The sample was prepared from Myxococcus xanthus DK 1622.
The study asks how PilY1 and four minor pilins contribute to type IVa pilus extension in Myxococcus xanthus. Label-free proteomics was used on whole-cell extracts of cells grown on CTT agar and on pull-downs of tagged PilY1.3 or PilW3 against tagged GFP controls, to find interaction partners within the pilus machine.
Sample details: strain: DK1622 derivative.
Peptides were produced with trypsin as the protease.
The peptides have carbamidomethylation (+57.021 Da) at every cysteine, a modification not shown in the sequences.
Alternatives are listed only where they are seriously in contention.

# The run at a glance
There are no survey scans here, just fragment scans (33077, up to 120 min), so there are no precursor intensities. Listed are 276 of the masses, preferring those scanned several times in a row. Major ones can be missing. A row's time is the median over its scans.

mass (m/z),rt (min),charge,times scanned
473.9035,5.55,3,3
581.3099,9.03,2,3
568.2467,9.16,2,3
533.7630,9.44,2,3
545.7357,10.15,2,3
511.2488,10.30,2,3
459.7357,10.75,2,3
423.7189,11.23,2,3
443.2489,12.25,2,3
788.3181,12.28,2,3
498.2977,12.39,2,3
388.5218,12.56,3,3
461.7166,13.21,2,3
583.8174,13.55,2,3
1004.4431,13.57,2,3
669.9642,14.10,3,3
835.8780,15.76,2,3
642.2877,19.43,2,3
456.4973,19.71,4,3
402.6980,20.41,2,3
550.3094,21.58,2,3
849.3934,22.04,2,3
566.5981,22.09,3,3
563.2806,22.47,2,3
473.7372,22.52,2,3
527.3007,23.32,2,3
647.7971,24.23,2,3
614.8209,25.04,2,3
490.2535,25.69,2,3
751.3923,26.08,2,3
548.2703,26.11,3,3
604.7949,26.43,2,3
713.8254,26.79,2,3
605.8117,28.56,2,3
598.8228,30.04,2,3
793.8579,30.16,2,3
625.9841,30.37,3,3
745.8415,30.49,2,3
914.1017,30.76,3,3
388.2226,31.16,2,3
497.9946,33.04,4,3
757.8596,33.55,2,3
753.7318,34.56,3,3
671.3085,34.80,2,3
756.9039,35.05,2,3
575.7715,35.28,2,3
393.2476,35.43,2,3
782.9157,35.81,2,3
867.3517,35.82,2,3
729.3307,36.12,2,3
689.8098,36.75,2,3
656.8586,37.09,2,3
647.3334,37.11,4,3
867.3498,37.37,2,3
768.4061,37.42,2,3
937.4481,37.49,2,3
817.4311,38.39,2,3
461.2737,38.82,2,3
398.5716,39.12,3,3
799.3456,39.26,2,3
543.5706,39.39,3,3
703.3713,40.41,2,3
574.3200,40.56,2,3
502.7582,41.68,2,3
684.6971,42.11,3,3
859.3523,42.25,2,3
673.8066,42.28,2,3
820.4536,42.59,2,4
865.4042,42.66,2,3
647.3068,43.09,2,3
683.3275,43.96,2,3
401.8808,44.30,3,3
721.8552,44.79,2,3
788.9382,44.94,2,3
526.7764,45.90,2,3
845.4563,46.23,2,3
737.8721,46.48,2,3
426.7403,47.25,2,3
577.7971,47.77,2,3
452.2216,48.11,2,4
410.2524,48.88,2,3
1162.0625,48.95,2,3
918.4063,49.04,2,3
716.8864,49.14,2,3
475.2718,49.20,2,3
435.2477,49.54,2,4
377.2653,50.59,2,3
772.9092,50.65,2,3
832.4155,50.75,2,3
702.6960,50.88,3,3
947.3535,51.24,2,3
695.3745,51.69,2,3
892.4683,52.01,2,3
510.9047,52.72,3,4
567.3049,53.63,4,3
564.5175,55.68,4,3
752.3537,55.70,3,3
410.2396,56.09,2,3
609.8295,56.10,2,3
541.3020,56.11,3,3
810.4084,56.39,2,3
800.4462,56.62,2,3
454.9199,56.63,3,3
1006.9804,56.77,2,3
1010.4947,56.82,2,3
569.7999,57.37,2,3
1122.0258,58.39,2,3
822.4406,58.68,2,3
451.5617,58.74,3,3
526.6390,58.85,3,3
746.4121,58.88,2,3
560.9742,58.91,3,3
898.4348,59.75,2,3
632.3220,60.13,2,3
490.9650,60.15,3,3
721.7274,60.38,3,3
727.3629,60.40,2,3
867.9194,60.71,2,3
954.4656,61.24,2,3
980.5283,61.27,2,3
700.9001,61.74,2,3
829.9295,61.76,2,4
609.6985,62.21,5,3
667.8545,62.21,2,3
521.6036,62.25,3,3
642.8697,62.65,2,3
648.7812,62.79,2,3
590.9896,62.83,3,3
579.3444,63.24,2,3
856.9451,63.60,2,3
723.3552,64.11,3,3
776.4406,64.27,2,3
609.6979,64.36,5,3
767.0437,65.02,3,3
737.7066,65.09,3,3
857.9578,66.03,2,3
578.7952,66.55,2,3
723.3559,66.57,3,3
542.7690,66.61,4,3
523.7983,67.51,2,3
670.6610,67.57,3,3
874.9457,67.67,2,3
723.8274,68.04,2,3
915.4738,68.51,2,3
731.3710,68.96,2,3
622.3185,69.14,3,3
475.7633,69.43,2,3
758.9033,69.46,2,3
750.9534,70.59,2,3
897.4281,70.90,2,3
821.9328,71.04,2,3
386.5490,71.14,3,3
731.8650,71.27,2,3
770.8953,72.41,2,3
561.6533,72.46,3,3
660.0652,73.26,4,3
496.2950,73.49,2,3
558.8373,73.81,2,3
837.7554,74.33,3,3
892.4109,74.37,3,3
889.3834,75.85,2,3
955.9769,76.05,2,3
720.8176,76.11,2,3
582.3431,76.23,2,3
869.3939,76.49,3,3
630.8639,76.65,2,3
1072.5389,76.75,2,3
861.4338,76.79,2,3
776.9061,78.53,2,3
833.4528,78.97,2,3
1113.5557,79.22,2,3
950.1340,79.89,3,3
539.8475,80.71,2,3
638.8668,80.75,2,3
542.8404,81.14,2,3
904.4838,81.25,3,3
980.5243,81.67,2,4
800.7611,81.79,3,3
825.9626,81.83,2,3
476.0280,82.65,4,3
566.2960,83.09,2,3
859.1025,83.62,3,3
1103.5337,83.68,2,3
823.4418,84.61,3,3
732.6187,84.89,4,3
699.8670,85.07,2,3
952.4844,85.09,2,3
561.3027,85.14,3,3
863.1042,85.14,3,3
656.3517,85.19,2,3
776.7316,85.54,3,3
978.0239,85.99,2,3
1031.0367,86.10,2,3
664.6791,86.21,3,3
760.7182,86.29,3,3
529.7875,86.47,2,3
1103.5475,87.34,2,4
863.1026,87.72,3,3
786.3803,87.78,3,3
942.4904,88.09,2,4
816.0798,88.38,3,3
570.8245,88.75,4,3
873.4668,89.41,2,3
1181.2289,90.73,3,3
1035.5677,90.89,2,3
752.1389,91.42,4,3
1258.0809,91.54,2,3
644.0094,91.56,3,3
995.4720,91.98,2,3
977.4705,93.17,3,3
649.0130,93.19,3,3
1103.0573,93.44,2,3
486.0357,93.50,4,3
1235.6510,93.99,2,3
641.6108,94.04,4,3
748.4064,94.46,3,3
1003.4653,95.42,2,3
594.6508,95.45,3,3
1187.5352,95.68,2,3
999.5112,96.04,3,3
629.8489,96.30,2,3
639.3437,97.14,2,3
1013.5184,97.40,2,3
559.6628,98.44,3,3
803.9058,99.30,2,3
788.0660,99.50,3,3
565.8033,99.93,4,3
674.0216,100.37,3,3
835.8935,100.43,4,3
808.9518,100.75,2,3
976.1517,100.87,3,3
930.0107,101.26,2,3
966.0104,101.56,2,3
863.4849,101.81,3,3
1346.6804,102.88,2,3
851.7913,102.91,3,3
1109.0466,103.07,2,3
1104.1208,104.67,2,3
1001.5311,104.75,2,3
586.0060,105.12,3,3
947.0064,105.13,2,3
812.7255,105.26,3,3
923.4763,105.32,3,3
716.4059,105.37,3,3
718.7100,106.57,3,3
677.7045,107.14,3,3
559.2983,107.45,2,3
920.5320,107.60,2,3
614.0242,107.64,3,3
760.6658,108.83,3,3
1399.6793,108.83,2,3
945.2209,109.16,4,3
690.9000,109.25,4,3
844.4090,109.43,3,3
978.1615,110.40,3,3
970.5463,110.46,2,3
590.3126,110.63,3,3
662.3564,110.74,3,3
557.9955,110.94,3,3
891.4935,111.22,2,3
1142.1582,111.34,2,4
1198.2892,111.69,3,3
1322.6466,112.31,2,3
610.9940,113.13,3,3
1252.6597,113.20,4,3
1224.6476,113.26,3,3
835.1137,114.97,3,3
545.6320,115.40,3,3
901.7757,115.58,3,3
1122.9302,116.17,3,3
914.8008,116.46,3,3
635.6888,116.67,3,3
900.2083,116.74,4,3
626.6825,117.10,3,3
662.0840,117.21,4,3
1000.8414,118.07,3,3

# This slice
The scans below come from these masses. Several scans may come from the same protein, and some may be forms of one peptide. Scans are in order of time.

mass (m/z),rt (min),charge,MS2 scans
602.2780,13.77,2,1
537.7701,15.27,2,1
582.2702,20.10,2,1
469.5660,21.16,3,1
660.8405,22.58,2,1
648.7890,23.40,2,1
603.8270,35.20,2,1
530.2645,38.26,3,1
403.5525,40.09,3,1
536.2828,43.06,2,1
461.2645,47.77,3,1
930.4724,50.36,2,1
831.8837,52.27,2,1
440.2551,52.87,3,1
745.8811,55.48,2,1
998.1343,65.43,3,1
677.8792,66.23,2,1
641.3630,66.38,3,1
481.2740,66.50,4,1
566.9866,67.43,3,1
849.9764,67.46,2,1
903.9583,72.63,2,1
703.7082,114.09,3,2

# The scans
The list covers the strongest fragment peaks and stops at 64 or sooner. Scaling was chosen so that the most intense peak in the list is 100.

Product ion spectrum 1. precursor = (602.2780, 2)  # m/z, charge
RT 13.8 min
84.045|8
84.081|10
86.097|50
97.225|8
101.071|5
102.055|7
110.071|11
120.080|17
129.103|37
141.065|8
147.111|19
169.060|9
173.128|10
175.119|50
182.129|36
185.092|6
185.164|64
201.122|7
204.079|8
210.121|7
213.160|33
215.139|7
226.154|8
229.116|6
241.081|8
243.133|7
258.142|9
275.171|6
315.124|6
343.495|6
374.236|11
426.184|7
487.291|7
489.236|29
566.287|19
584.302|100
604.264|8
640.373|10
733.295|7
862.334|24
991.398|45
Peak identities: 175.119 [y1], 489.236 [y4], 604.264 [y5], 991.398 [y8], 213.160 [b2], 185.164 [a2], 84.045 [immonium E-18], 86.097 [immonium L/I], 101.071 [immonium Q], 102.055 [immonium E]
Peptide: VLEEEDAQDR, 90%

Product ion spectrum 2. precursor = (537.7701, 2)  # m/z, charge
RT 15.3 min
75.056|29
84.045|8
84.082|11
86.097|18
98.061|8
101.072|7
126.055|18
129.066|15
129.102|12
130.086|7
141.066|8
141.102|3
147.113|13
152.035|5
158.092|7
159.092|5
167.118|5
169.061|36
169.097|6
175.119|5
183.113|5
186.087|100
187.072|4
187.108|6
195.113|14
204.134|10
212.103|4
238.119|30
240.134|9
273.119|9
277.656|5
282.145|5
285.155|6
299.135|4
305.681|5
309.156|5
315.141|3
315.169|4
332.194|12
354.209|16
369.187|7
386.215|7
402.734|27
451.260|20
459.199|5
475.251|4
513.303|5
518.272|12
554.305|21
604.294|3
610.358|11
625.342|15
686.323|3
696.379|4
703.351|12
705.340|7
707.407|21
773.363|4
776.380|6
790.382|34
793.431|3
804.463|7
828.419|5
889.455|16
Peak identities: 147.113 [y1], 204.134 [y2], 332.194 [y3], 518.272 [y4], 703.351 [y6], 790.382 [y7], 889.455 [y8], 186.087 [b2], 285.155 [b3], 129.102 [y1-18], 130.086 [y1-17], 187.108 [y2-17], 315.169 [y3-17], 686.323 [y6-17], 773.363 [y7-17], 169.061 [b2-17], 158.092 [a2], 273.119 [internal-SGQ], 459.199 [internal-SGQW], 84.045 [immonium Q-17], 84.082 [immonium K-17], 101.072 [immonium Q], 159.092 [immonium W]
Peptide: GQVSGQWQGK, 99%

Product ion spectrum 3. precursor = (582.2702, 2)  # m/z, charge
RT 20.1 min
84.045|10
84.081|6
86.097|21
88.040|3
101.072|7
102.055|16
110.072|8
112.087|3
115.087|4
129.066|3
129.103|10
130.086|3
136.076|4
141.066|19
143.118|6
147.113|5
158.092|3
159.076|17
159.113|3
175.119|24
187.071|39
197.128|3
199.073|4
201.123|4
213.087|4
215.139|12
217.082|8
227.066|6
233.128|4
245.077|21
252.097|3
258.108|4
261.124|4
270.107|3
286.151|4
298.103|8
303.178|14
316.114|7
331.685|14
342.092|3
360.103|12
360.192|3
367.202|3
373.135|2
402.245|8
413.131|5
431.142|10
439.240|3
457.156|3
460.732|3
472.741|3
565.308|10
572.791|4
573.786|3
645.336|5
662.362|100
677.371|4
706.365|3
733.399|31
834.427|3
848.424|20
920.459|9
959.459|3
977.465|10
Peak identities: 175.119 [y1], 303.178 [y2], 402.245 [y3], 565.308 [y4], 662.362 [y5], 331.685 [y5(2+)], 733.399 [y6], 367.202 [y6(2+)], 848.424 [y7], 977.465 [y8], 187.071 [b2], 316.114 [b3], 431.142 [b4], 158.092 [y1-17], 286.151 [y2-17], 645.336 [y5-17], 959.459 [y8-18], 298.103 [b3-18], 413.131 [b4-18], 159.076 [a2], 217.082 [internal-DE-28], 227.066 [internal-DE-18], 233.128 [internal-PY-28], 245.077 [internal-DE], 261.124 [internal-PY], 342.092 [internal-DED-18], 360.103 [internal-DED], 360.192 [internal-PYV], 84.045 [immonium E-18], 88.040 [immonium D], 101.072 [immonium Q], 102.055 [immonium E], 112.087 [immonium R-17], 136.076 [immonium Y]
Peptide: ADEDAPYVQR, 99%

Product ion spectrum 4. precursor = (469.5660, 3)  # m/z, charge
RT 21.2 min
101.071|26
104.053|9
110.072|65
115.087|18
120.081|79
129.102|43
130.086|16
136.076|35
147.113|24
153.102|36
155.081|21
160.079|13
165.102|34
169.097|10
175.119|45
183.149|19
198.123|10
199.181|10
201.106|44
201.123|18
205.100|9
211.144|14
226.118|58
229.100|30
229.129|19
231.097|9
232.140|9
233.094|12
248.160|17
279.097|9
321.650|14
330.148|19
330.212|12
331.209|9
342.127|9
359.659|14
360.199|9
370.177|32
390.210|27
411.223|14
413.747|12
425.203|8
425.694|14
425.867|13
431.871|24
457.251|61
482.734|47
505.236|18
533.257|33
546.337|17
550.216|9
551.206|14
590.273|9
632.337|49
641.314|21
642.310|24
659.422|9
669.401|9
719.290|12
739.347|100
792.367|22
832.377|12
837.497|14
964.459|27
Peak identities: 175.119 [y1], 390.210 [y4], 505.236 [y5], 321.650 [y6(2+)], 739.347 [y7], 370.177 [y7(2+)], 964.459 [y9], 482.734 [y9(2+)], 533.257 [y10(2+)], 431.871 [y12(3+)], 211.144 [b2], 425.203 [y8-18(2+)], 425.694 [y8-17(2+)], 183.149 [a2], 330.148 [internal-PMT], 101.071 [immonium Q], 104.053 [immonium M], 110.072 [immonium H]
Peptide: LPMTPQPHDGGTR, 99%
Probably mixed in: QAACHPALVPGQR, 3+, precursor 468.91. Ions: 360.199 [y3], 457.251 [y4], 669.401 [y6], 837.497 [y8]

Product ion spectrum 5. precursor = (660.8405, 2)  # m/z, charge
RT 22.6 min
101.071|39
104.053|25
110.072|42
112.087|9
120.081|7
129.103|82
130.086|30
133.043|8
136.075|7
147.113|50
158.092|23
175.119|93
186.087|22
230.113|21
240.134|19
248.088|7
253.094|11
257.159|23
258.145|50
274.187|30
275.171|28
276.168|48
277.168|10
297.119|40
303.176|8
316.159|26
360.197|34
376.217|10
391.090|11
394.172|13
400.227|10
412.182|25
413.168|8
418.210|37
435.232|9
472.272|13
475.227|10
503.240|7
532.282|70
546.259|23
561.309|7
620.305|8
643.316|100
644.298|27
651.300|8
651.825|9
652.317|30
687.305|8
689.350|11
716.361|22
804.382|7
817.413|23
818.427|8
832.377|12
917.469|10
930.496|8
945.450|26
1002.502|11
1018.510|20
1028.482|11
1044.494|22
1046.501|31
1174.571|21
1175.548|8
Peak identities: 147.113 [y1], 275.171 [y2], 376.217 [y3], 503.240 [b4], 832.377 [b7], 945.450 [b8], 1046.501 [b9], 1174.571 [b10], 129.103 [y1-18], 130.086 [y1-17], 257.159 [y2-18], 258.145 [y2-17], 472.272 [y4-17], 1028.482 [b9-18], 804.382 [a7], 917.469 [a8], 1018.510 [a9], 651.825 [precursor-18(2+)], 652.317 [precursor-17(2+)], 101.071 [immonium Q], 104.053 [immonium M], 112.087 [immonium R-17]
Peptide: MNTRPMTLTQK, 99%

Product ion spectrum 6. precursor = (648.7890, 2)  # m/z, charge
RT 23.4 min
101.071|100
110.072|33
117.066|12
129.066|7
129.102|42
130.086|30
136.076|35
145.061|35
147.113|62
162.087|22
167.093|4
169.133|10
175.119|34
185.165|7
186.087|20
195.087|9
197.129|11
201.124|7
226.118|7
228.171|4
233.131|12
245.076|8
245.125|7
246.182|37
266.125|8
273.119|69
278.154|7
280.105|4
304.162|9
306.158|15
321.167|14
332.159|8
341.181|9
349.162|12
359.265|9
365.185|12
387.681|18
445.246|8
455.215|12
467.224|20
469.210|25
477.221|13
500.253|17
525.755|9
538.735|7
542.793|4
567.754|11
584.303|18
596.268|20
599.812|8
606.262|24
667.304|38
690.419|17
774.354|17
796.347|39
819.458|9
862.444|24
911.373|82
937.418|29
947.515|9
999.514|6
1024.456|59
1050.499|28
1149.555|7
Peak identities: 175.119 [y1], 304.162 [y2], 467.224 [y3], 596.268 [y4], 667.304 [y5], 796.347 [y6], 911.373 [y7], 1024.456 [y8], 145.061 [b2], 273.119 [b3], 567.754 [y9-18(2+)], 117.066 [a2], 245.125 [a3], 101.071 [immonium Q], 136.076 [immonium Y]
Peptide: SGQLDEAEYER, 99%

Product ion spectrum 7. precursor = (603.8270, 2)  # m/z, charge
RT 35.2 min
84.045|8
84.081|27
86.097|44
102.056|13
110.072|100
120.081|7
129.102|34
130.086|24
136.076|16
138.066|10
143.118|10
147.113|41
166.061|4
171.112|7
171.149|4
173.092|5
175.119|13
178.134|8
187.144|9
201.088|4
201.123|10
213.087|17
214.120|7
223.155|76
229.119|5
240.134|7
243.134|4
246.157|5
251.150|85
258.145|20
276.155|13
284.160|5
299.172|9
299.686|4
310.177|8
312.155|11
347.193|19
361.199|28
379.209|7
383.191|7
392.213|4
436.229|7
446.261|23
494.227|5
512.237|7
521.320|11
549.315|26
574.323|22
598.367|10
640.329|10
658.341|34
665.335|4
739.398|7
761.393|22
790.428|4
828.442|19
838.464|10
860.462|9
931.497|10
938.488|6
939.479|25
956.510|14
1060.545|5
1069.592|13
Peak identities: 147.113 [y1], 276.155 [y2], 347.193 [y3], 446.261 [y4], 658.341 [y6], 828.442 [y8], 956.510 [y9], 1069.592 [y10], 251.150 [b2], 379.209 [b3], 436.229 [b4], 549.315 [b5], 761.393 [b7], 860.462 [b8], 931.497 [b9], 1060.545 [b10], 129.102 [y1-18], 130.086 [y1-17], 258.145 [y2-18], 640.329 [y6-18], 938.488 [y9-18], 939.479 [y9-17], 361.199 [b3-18], 223.155 [a2], 521.320 [a5], 143.118 [internal-GL-28], 171.112 [internal-GL], 173.092 [internal-AE-28], 201.088 [internal-AE], 213.087 [internal-PD], 299.172 [internal-LQG], 312.155 [internal-PDV], 383.191 [internal-GLPD], 512.237 [internal-PDVAE], 84.045 [immonium E-18], 84.081 [immonium K-17], 86.097 [immonium L/I], 102.056 [immonium E], 110.072 [immonium H]
Peptide: HLQGLPDVAEK, 99%

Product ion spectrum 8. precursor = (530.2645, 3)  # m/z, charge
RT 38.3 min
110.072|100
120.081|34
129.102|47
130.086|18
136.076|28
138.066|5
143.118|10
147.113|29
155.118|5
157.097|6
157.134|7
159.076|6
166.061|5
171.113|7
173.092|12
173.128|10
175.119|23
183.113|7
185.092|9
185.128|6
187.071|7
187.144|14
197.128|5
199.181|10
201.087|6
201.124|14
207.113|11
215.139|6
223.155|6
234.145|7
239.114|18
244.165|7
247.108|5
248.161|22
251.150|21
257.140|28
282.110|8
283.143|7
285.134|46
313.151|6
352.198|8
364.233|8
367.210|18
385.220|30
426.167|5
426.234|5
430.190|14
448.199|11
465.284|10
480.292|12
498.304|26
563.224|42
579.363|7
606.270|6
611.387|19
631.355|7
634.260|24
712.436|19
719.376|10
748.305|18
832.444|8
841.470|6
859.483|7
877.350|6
Peak identities: 147.113 [y1], 248.161 [y2], 385.220 [y3], 498.304 [y4], 611.387 [y5], 712.436 [y6], 285.134 [b2], 448.199 [b3], 563.224 [b4], 634.260 [b5], 748.305 [b6], 877.350 [b7], 129.102 [y1-18], 130.086 [y1-17], 367.210 [y3-18], 480.292 [y4-18], 430.190 [b3-18], 257.140 [a2], 606.270 [a5], 159.076 [internal-DA-28], 187.071 [internal-DA], 187.144 [internal-TI-28], 197.128 [internal-TI-18], 215.139 [internal-TI], 223.155 [internal-LH-28], 239.114 [internal-HT], 251.150 [internal-LH], 352.198 [internal-LHT], 364.233 [internal-ILH], 426.167 [internal-FYD], 465.284 [internal-TILH], 110.072 [immonium H], 120.081 [immonium F], 136.076 [immonium Y]
Peptide: HFYDANETILHTK, 99%

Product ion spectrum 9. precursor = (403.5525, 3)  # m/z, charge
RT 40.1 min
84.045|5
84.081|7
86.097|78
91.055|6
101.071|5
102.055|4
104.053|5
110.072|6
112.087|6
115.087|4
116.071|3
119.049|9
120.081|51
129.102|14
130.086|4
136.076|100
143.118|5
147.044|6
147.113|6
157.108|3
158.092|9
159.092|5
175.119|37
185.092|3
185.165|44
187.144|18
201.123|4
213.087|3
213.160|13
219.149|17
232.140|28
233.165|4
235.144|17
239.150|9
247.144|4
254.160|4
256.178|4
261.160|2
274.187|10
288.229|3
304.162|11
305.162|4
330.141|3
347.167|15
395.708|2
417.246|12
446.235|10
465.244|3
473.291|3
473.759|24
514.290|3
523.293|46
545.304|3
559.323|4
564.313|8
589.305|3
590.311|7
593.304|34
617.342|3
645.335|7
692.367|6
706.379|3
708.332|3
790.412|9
Peak identities: 175.119 [y1], 304.162 [y2], 417.246 [y3], 564.313 [y4], 790.412 [y6], 395.708 [y6(2+)], 473.759 [y7(2+)], 523.293 [y8(2+)], 645.335 [b5], 157.108 [y1-18], 158.092 [y1-17], 465.244 [y7-17(2+)], 514.290 [y8-18(2+)], 235.144 [a2], 617.342 [a5], 233.165 [internal-FL-28], 254.160 [internal-RP], 256.178 [internal-VR], 261.160 [internal-FL], 84.045 [immonium E-18], 86.097 [immonium L/I], 102.055 [immonium E], 112.087 [immonium R-17], 120.081 [immonium F], 136.076 [immonium Y]
Peptide: YVRPEFLER, 99%

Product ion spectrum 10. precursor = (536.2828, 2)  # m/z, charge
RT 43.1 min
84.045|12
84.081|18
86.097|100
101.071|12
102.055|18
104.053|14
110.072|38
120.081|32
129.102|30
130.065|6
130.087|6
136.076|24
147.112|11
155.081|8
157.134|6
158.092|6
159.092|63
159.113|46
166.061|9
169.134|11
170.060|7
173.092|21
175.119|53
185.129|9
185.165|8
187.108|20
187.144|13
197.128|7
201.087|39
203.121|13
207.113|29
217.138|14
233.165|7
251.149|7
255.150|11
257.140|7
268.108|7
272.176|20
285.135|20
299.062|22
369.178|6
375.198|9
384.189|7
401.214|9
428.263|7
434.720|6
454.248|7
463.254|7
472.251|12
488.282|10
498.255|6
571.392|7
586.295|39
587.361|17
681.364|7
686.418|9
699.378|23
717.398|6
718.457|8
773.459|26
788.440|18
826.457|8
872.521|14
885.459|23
Peak identities: 175.119 [y1], 401.214 [y3], 472.251 [y4], 586.295 [y5], 699.378 [y6], 885.459 [y7], 187.108 [b2], 158.092 [y1-17], 384.189 [y3-17], 285.135 [y5-17(2+)], 681.364 [y6-18], 434.720 [y7-17(2+)], 159.113 [a2], 84.045 [immonium E-18], 86.097 [immonium L/I], 102.055 [immonium E], 159.092 [immonium W]
Peptide: SVWLNAPER, 99%
Probably mixed in: AEVSVVLAER, 2+, precursor 536.80. Ions: 201.087 [b2], 375.198 [y3], 488.282 [y4], 686.418 [y6], 872.521 [y8]

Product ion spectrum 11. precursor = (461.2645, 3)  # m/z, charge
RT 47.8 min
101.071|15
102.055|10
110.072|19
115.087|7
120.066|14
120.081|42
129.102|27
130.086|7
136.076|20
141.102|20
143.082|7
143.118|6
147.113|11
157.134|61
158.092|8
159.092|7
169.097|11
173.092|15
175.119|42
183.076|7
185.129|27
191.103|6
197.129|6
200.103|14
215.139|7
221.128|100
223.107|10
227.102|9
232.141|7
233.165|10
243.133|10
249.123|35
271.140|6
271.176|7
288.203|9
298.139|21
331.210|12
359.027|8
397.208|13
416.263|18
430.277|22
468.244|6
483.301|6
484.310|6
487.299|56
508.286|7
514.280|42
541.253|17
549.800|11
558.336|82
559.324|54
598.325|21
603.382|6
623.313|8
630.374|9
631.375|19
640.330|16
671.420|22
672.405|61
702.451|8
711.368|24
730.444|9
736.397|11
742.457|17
Peak identities: 175.119 [y1], 288.203 [y2], 416.263 [y3], 487.299 [y4], 558.336 [y5], 671.420 [y6], 742.457 [y7], 640.330 [b6], 711.368 [b7], 158.092 [y1-17], 271.176 [y2-17], 227.102 [b2-17], 271.140 [internal-AAQ], 298.139 [internal-PEA], 397.208 [internal-PEAV], 468.244 [internal-PEAVA], 101.071 [immonium Q], 102.055 [immonium E]
Peptide: DKPEAVALAAQIR, 99%

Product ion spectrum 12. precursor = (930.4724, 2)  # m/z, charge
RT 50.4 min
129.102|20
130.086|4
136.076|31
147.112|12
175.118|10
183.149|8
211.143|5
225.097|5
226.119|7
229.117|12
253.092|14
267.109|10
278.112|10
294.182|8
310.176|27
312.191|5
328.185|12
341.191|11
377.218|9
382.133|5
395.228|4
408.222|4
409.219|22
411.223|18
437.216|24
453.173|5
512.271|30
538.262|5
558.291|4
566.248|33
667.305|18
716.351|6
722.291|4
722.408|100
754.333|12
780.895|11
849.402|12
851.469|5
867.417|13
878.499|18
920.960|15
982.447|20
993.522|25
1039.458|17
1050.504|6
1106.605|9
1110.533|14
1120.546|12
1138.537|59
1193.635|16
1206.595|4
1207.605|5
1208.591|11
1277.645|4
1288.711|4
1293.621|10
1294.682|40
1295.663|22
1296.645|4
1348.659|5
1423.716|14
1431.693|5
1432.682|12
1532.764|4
Peak identities: 147.112 [y1], 310.176 [y2], 411.223 [y3], 512.271 [y4], 722.408 [y6], 878.499 [y8], 993.522 [y9], 1106.605 [y10], 1193.635 [y11], 1294.682 [y12], 1423.716 [y13], 780.895 [y14(2+)], 437.216 [b4], 566.248 [b5], 667.305 [b6], 754.333 [b7], 867.417 [b8], 982.447 [b9], 1039.458 [b10], 1138.537 [b11], 1348.659 [b13], 129.102 [y1-18], 130.086 [y1-17], 1277.645 [y12-17], 849.402 [b8-18], 1431.693 [b14-18], 716.351 [b14-18(2+)], 1532.764 [b15-18], 409.219 [a4], 538.262 [a5], 1110.533 [a11], 183.149 [internal-PI-28], 211.143 [internal-PI], 225.097 [internal-DH-28], 229.117 [internal-ID], 253.092 [internal-DH], 267.109 [internal-HE], 294.182 [internal-PIT-18], 312.191 [internal-PIT], 382.133 [internal-DHE], 453.173 [internal-ADHE], 136.076 [immonium Y]
Peptide: IADHETSIDGVPITTYK, 99%

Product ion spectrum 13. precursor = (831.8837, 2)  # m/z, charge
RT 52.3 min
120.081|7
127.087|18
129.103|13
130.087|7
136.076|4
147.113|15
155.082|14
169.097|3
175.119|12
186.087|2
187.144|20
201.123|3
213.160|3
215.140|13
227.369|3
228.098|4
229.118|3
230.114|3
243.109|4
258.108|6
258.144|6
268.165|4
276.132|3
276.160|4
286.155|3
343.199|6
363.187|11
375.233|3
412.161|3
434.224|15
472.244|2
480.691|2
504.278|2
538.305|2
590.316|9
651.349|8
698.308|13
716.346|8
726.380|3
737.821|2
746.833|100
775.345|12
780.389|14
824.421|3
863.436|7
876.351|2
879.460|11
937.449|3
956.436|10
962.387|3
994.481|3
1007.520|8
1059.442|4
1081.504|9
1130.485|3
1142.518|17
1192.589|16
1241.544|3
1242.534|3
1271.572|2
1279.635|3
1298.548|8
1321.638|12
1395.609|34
Peak identities: 147.113 [y1], 276.160 [y2], 363.187 [y3], 434.224 [y4], 590.316 [y6], 863.436 [y8], 994.481 [y9], 1081.504 [y10], 1241.544 [y11], 1298.548 [y12], 1395.609 [y13], 698.308 [y13(2+)], 746.833 [y14(2+)], 775.345 [y15(2+)], 268.165 [b3], 1130.485 [b11], 129.103 [y1-18], 130.087 [y1-17], 258.144 [y2-18], 737.821 [y14-18(2+)], 127.087 [internal-GP-28], 155.082 [internal-GP]
Peptide: IGPPGCSMCLGVASEK, 99%
Probably mixed in: TLQEGQQVEFEVTR, 2+, precursor 832.42. Ions: 175.119 [y1], 215.140 [b2], 343.199 [b3], 375.233 [y3], 472.244 [b4], 504.278 [y4], 651.349 [y5], 780.389 [y6], 879.460 [y7], 1007.520 [y8], 1321.638 [y11]

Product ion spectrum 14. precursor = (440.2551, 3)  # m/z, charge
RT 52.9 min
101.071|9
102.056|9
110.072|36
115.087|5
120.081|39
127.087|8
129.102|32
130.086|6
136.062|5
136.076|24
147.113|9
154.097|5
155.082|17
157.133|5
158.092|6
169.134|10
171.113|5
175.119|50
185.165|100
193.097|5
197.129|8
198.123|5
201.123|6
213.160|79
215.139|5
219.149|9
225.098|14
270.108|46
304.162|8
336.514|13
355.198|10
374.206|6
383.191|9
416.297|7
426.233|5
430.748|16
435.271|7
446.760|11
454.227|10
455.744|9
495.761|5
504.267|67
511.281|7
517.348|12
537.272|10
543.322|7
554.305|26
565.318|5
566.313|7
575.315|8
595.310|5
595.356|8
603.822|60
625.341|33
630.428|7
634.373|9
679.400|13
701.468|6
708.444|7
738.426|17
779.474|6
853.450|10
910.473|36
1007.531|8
Peak identities: 175.119 [y1], 304.162 [y2], 554.305 [y4], 625.341 [y5], 738.426 [y6], 853.450 [y7], 910.473 [y8], 455.744 [y8(2+)], 1007.531 [y9], 504.267 [y9(2+)], 336.514 [y9(3+)], 213.160 [b2], 158.092 [y1-17], 185.165 [a2], 127.087 [internal-PG-28], 155.082 [internal-PG], 169.134 [internal-VP-28], 197.129 [internal-VP], 270.108 [internal-PGD], 383.191 [internal-PGDL], 435.271 [internal-LAIH], 454.227 [internal-PGDLA], 102.056 [immonium E], 110.072 [immonium H]
Peptide: LVVPGDLAIHER, 99%

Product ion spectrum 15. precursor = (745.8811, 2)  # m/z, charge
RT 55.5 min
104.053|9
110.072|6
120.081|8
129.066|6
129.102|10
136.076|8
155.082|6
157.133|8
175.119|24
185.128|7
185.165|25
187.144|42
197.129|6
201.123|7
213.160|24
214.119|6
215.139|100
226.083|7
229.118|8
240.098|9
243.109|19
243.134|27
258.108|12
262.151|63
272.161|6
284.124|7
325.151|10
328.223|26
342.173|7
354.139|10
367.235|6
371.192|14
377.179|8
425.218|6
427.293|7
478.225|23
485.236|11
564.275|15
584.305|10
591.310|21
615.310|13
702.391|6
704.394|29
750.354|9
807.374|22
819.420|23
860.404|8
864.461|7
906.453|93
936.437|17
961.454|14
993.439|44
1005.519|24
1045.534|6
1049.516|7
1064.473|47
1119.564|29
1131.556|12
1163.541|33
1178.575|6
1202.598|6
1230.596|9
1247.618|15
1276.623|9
Peak identities: 175.119 [y1], 262.151 [y2], 564.275 [y6], 750.354 [y7], 807.374 [y8], 993.439 [y10], 1064.473 [y11], 1163.541 [y12], 1276.623 [y13], 215.139 [b2], 328.223 [b3], 427.293 [b4], 197.129 [b2-18], 187.144 [a2], 240.098 [internal-AGE-18], 258.108 [internal-AGE]
Peptide: TLIVAGEGWGTGSSR, 99%
Probably mixed in: IEQNVSDLLTDSR, 2+, precursor 745.38. Ions: 243.134 [b2], 371.192 [b3], 377.179 [y3], 478.225 [y4], 485.236 [b4], 584.305 [b5], 591.310 [y5], 704.394 [y6], 819.420 [y7], 906.453 [y8], 1005.519 [y9], 1119.564 [y10], 1247.618 [y11]

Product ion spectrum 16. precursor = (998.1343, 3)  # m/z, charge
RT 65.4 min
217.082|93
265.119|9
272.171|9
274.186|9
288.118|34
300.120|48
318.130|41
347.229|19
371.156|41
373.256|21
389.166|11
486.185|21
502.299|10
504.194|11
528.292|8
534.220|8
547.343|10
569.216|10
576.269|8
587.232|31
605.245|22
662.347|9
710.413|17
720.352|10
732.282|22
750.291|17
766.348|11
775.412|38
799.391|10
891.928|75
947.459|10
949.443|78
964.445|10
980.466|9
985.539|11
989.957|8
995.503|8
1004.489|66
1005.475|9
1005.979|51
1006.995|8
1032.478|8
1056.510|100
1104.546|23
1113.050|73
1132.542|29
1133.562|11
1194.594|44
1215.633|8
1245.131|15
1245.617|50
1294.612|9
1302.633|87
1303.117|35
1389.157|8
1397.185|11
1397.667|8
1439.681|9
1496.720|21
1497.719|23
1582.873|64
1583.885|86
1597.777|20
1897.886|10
Peak identities: 274.186 [y2], 373.256 [y3], 502.299 [y4], 775.412 [y6], 947.459 [y8], 1004.489 [y9], 1132.542 [y10], 1245.617 [y11], 1302.633 [y12], 720.352 [y13(2+)], 1496.720 [y14], 1597.777 [y15], 799.391 [y15(2+)], 891.928 [y17(2+)], 1897.886 [y18], 949.443 [y18(2+)], 1005.979 [y19(2+)], 1056.510 [y20(2+)], 1113.050 [y21(2+)], 1194.594 [y22(2+)], 217.082 [b2], 318.130 [b3], 389.166 [b4], 504.194 [b5], 605.245 [b6], 1104.546 [y21-17(2+)], 300.120 [b3-18], 371.156 [b4-18], 486.185 [b5-18], 587.232 [b6-18], 750.291 [b7-18], 265.119 [internal-TY], 288.118 [internal-TAD], 1497.719 [y14+i]
Peptide: SETADTYLTIDGQTGHGLQGGDCIEVVR, 99%

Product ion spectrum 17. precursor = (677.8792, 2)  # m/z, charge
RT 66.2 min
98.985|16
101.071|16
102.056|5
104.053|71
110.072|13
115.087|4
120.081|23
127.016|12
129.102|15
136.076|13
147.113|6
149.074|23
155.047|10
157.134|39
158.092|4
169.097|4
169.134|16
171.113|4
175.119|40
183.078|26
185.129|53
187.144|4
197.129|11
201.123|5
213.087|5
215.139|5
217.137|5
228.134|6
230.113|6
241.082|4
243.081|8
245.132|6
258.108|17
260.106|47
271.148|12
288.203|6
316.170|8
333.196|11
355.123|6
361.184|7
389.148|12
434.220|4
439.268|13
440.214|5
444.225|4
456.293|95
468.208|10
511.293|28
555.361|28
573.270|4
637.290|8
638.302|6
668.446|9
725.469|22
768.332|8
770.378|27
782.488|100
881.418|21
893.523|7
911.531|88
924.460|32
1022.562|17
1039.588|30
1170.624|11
Peak identities: 175.119 [y1], 288.203 [y2], 456.293 [y4], 555.361 [y5], 668.446 [y6], 725.469 [y7], 782.488 [y8], 911.531 [y9], 1039.588 [y10], 1170.624 [y11], 185.129 [b2], 316.170 [b3], 444.225 [b4], 573.270 [b5], 158.092 [y1-17], 439.268 [y4-17], 893.523 [y9-18], 1022.562 [y10-17], 511.293 [y10-18(2+)], 157.134 [a2], 169.097 [internal-PA], 169.134 [internal-VP-28], 171.113 [internal-GL], 197.129 [internal-VP], 217.137 [internal-LM-28], 228.134 [internal-GGL], 230.113 [internal-QE-28], 245.132 [internal-LM], 258.108 [internal-QE], 260.106 [internal-MQ], 389.148 [internal-MQE], 101.071 [immonium Q], 102.056 [immonium E], 104.053 [immonium M]
Peptide: ALMQEGGLVPAIR, 99%

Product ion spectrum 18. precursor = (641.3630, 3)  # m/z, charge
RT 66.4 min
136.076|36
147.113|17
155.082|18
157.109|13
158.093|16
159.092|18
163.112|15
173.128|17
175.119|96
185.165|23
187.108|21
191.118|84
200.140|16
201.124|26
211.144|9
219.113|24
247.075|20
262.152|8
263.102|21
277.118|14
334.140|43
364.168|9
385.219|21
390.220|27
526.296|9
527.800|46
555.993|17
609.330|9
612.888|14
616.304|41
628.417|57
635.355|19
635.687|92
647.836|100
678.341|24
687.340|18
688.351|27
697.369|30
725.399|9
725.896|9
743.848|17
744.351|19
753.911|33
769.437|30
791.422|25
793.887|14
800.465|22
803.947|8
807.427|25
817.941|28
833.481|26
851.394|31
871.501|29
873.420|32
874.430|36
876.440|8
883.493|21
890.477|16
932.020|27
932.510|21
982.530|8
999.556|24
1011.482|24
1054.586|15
Peak identities: 175.119 [y1], 628.417 [y5], 800.465 [y7], 871.501 [y8], 999.556 [y9], 769.437 [y13(2+)], 883.493 [y15(2+)], 385.219 [b3], 526.296 [b8(2+)], 647.836 [b11(2+)], 697.369 [b12(2+)], 753.911 [b13(2+)], 817.941 [b14(2+)], 157.109 [y1-18], 158.093 [y1-17], 982.530 [y9-17], 807.427 [b6-17], 635.355 [precursor-18(3+)], 635.687 [precursor-17(3+)], 159.092 [immonium W]
Peptide: RLDRPWVQAGDVLQLR, 99%
Probably mixed in: AFDVFEAQHWAPQSER, 3+, precursor 639.97. Ions: 219.113 [b2], 334.140 [b3], 616.304 [y5], 687.340 [y6], 873.420 [y7]

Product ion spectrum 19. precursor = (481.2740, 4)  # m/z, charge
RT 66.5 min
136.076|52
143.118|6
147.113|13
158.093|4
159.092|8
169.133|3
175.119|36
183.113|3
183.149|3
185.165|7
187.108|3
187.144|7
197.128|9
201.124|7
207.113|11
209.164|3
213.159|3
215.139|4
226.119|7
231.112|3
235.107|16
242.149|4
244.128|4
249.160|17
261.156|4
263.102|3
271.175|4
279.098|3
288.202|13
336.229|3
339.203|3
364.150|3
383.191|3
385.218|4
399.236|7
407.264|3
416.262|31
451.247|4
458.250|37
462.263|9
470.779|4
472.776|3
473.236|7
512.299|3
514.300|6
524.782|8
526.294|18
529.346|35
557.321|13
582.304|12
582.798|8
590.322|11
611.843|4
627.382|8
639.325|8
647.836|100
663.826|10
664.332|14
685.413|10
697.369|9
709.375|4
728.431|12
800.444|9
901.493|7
Same neutral mass as scan 18, in a different charge state and at about the same time. Recurring here: that scan's b3, b8(2+), b11(2+), b12(2+) and y1.
Peak identities: 175.119 [y1], 288.202 [y2], 416.262 [y3], 529.346 [y4], 385.218 [b3], 462.263 [b7(2+)], 526.294 [b8(2+)], 590.322 [b10(2+)], 647.836 [b11(2+)], 697.369 [b12(2+)], 158.093 [y1-17], 271.175 [y2-17], 399.236 [y3-17], 639.325 [b11-17(2+)], 185.165 [internal-VL-28], 213.159 [internal-VL], 242.149 [internal-LQ], 582.304 [internal-PWVQA], 159.092 [immonium W]
Peptide: RLDRPWVQAGDVLQLR, 99%
Probably mixed in: LYDFTDKVPWR, 3+, precursor 480.58. Ions: 458.250 [y3], 557.321 [y4], 685.413 [y5], 800.444 [y6], 901.493 [y7]

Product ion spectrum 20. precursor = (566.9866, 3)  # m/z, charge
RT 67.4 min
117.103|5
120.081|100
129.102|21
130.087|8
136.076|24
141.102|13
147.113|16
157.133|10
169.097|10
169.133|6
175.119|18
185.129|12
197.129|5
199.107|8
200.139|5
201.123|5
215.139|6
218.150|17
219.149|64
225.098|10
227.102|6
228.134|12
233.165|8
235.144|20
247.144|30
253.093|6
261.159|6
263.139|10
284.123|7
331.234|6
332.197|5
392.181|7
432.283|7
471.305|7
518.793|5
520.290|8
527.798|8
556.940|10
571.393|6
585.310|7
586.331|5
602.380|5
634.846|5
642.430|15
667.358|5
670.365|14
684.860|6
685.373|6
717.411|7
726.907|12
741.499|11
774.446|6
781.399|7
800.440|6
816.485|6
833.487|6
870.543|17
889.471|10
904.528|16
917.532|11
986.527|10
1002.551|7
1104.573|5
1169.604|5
Peak identities: 147.113 [y1], 218.150 [y2], 331.234 [y3], 432.283 [y4], 717.411 [y7], 816.485 [y8], 917.532 [y9], 527.798 [y10(2+)], 585.310 [y11(2+)], 634.846 [y12(2+)], 670.365 [y13(2+)], 726.907 [y14(2+)], 800.440 [y15(2+)], 247.144 [b2], 684.860 [b13(2+)], 129.102 [y1-18], 130.087 [y1-17], 200.139 [y2-18], 201.123 [y2-17], 518.793 [y10-18(2+)], 219.149 [a2], 157.133 [internal-LA-28], 185.129 [internal-LA], 197.129 [internal-TL-18], 215.139 [internal-TL], 225.098 [internal-DH-28], 233.165 [internal-FL-28], 253.093 [internal-DH], 261.159 [internal-FL], 332.197 [internal-FLA], 120.081 [immonium F]
Peptide: VFLAVDHTVDAVTLAK, 99%

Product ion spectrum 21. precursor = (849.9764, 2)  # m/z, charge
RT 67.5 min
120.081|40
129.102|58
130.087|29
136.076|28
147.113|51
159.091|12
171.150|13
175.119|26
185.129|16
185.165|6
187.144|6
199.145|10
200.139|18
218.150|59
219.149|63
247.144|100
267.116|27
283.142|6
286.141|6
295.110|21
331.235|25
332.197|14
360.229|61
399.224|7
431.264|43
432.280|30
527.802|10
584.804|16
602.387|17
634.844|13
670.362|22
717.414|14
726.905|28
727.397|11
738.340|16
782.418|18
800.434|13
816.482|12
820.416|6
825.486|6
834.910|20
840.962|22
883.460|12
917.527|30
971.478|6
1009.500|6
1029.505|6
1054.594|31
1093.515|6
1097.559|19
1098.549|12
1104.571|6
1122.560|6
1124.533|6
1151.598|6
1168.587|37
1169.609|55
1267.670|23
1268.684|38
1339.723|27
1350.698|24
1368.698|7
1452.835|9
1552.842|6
Same neutral mass as scan 20, at another charge and at about the same time. Recurring here: scan 20's y7, y8, y9, y10(2+), y12(2+), y13(2+), y14(2+) and y15(2+).
Peak identities: 147.113 [y1], 218.150 [y2], 331.235 [y3], 432.280 [y4], 602.387 [y6], 717.414 [y7], 816.482 [y8], 917.527 [y9], 1054.594 [y10], 527.802 [y10(2+)], 1169.609 [y11], 1268.684 [y12], 634.844 [y12(2+)], 1339.723 [y13], 670.362 [y13(2+)], 726.905 [y14(2+)], 800.434 [y15(2+)], 247.144 [b2], 360.229 [b3], 431.264 [b4], 782.418 [b7], 883.460 [b8], 1097.559 [b10], 1168.587 [b11], 584.804 [b11(2+)], 1267.670 [b12], 1368.698 [b13], 1552.842 [b15], 129.102 [y1-18], 130.087 [y1-17], 200.139 [y2-18], 1151.598 [y11-18], 1350.698 [b13-18], 219.149 [a2], 840.962 [precursor-18(2+)], 185.129 [internal-LA], 286.141 [internal-AVD], 332.197 [internal-FLA], 399.224 [internal-LAVD], 120.081 [immonium F]
Peptide: VFLAVDHTVDAVTLAK, 99%

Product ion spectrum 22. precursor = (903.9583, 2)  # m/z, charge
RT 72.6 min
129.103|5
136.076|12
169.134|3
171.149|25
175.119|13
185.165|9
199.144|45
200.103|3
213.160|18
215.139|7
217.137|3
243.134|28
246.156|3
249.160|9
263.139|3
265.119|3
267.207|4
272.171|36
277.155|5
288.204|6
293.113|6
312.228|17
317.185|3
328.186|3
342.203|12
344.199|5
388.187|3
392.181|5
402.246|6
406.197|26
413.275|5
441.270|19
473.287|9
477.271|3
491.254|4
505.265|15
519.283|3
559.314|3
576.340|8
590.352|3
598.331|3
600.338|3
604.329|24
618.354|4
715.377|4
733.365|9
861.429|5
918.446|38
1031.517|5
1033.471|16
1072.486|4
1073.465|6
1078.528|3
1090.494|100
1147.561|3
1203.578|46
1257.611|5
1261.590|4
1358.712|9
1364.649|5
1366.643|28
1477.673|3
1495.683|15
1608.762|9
Peak identities: 175.119 [y1], 288.204 [y2], 402.246 [y3], 473.287 [y4], 733.365 [y6], 861.429 [y7], 918.446 [y8], 1033.471 [y9], 1090.494 [y10], 1366.643 [y12], 1495.683 [y13], 1608.762 [y14], 199.144 [b2], 312.228 [b3], 441.270 [b4], 604.329 [b5], 1203.578 [b11], 1072.486 [y10-18], 1073.465 [y10-17], 1477.673 [y13-18], 171.149 [a2], 413.275 [a4], 576.340 [a5], 185.165 [internal-VL-28], 213.160 [internal-VL], 215.139 [internal-LE-28], 243.134 [internal-LE], 249.160 [internal-YI-28], 265.119 [internal-EY-28], 277.155 [internal-YI], 293.113 [internal-EY], 342.203 [internal-VLE], 388.187 [internal-LEY-18], 406.197 [internal-LEY], 505.265 [internal-VLEY], 519.283 [internal-LEYI], 136.076 [immonium Y]
Peptide: VVLEYIGDGQEMANLR, 99%

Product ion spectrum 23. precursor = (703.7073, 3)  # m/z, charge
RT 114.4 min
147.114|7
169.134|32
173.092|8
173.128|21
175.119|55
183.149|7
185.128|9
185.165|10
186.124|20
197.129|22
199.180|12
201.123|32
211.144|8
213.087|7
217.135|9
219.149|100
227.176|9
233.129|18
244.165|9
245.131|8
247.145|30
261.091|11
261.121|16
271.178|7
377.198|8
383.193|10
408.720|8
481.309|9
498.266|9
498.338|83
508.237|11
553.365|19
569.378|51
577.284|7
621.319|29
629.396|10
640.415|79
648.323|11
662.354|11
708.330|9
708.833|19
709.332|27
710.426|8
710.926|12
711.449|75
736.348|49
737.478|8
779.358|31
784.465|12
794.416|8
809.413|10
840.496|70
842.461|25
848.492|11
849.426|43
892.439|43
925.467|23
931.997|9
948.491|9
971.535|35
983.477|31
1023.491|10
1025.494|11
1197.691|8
Peak identities: 175.119 [y1], 498.338 [y4], 569.378 [y5], 640.415 [y6], 711.449 [y7], 840.496 [y8], 971.535 [y9], 931.997 [y17(2+)], 247.145 [b2], 1025.494 [b9], 271.178 [y2-17], 481.309 [y4-17], 219.149 [a2], 169.134 [internal-VP-28], 183.149 [internal-PL-28], 186.124 [internal-KG], 197.129 [internal-VP], 199.180 [internal-LI-28], 211.144 [internal-PL], 217.135 [internal-ML-28], 227.176 [internal-LI], 245.131 [internal-ML], 261.091 [internal-ME], 577.284 [internal-PYKGM], 648.323 [internal-PYKGMA]
Peptide: FVPYKGMAMLMEAAAPLIR, 99%

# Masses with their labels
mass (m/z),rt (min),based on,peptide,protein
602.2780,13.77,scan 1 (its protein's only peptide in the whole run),VLEEEDAQDR,Lipoprotein (Q1DCM9) (rests on one peptide)
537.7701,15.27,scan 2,GQVSGQWQGK,"Glycosyl transferase, group 1 (Q1CVM7)"
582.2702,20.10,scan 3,ADEDAPYVQR,Aconitate hydratase A (Q1DCT4)
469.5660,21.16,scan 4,LPMTPQPHDGGTR,Aconitate hydratase A (Q1DCT4)
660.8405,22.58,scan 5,MNTRPMTLTQK,Aconitate hydratase A (Q1DCT4)
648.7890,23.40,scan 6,SGQLDEAEYER,Uncharacterized protein (Q1D281)
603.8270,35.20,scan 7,HLQGLPDVAEK,Uncharacterized protein (Q1D281)
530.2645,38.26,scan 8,HFYDANETILHTK,Aconitate hydratase A (Q1DCT4)
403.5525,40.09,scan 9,YVRPEFLER,Aconitate hydratase A (Q1DCT4)
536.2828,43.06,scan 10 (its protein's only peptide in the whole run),SVWLNAPER,Membrane protein (Q1DDJ0) (rests on one peptide)
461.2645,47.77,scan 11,DKPEAVALAAQIR,nadK
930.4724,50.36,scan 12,IADHETSIDGVPITTYK,nadK
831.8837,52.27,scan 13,IGPPGCSMCLGVASEK,Aconitate hydratase A (Q1DCT4)
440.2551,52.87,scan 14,LVVPGDLAIHER,Aconitate hydratase A (Q1DCT4)
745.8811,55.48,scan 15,TLIVAGEGWGTGSSR,Aconitate hydratase A (Q1DCT4)
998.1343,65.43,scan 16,SETADTYLTIDGQTGHGLQGGDCIEVVR,nadK
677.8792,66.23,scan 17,ALMQEGGLVPAIR,Aconitate hydratase A (Q1DCT4)
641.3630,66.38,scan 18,RLDRPWVQAGDVLQLR,Aconitate hydratase A (Q1DCT4)
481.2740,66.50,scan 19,RLDRPWVQAGDVLQLR,Aconitate hydratase A (Q1DCT4)
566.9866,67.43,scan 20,VFLAVDHTVDAVTLAK,Aconitate hydratase A (Q1DCT4)
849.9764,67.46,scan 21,VFLAVDHTVDAVTLAK,Aconitate hydratase A (Q1DCT4)
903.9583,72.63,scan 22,VVLEYIGDGQEMANLR,"Glycosyl transferase, group 1 (Q1CVM7)"
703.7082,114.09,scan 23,FVPYKGMAMLMEAAAPLIR,"Glycosyl transferase, group 1 (Q1CVM7)"

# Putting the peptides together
- Scans 2, 22 and 23: 3 peptides of Glycosyl transferase, group 1 (MXAN_7441, Q1CVM7). These scans cover residues 255-264, 299-317 and 321-336 of its 484 residues.
- Scans 3, 4, 5, 8, 9, 13, 14, 15, 17, 18, 19, 20 and 21: 11 peptides of Aconitate hydratase A (MXAN_1282, Q1DCT4). These scans cover residues 1-11, 19-34, 66-81, 103-115, 262-271, 342-353, 370-385, 464-476, 522-530, 536-550 and 632-644 of its 656 residues.
- Scans 6 and 7: 2 peptides of Uncharacterized protein (MXAN_5088, Q1D281). These scans cover residues 21-42 of its 125 residues.
- Scans 11, 12 and 16: 3 peptides of NAD kinase (nadK, Q1D1G0). These scans cover residues 35-47, 174-190 and 250-277 of its 305 residues.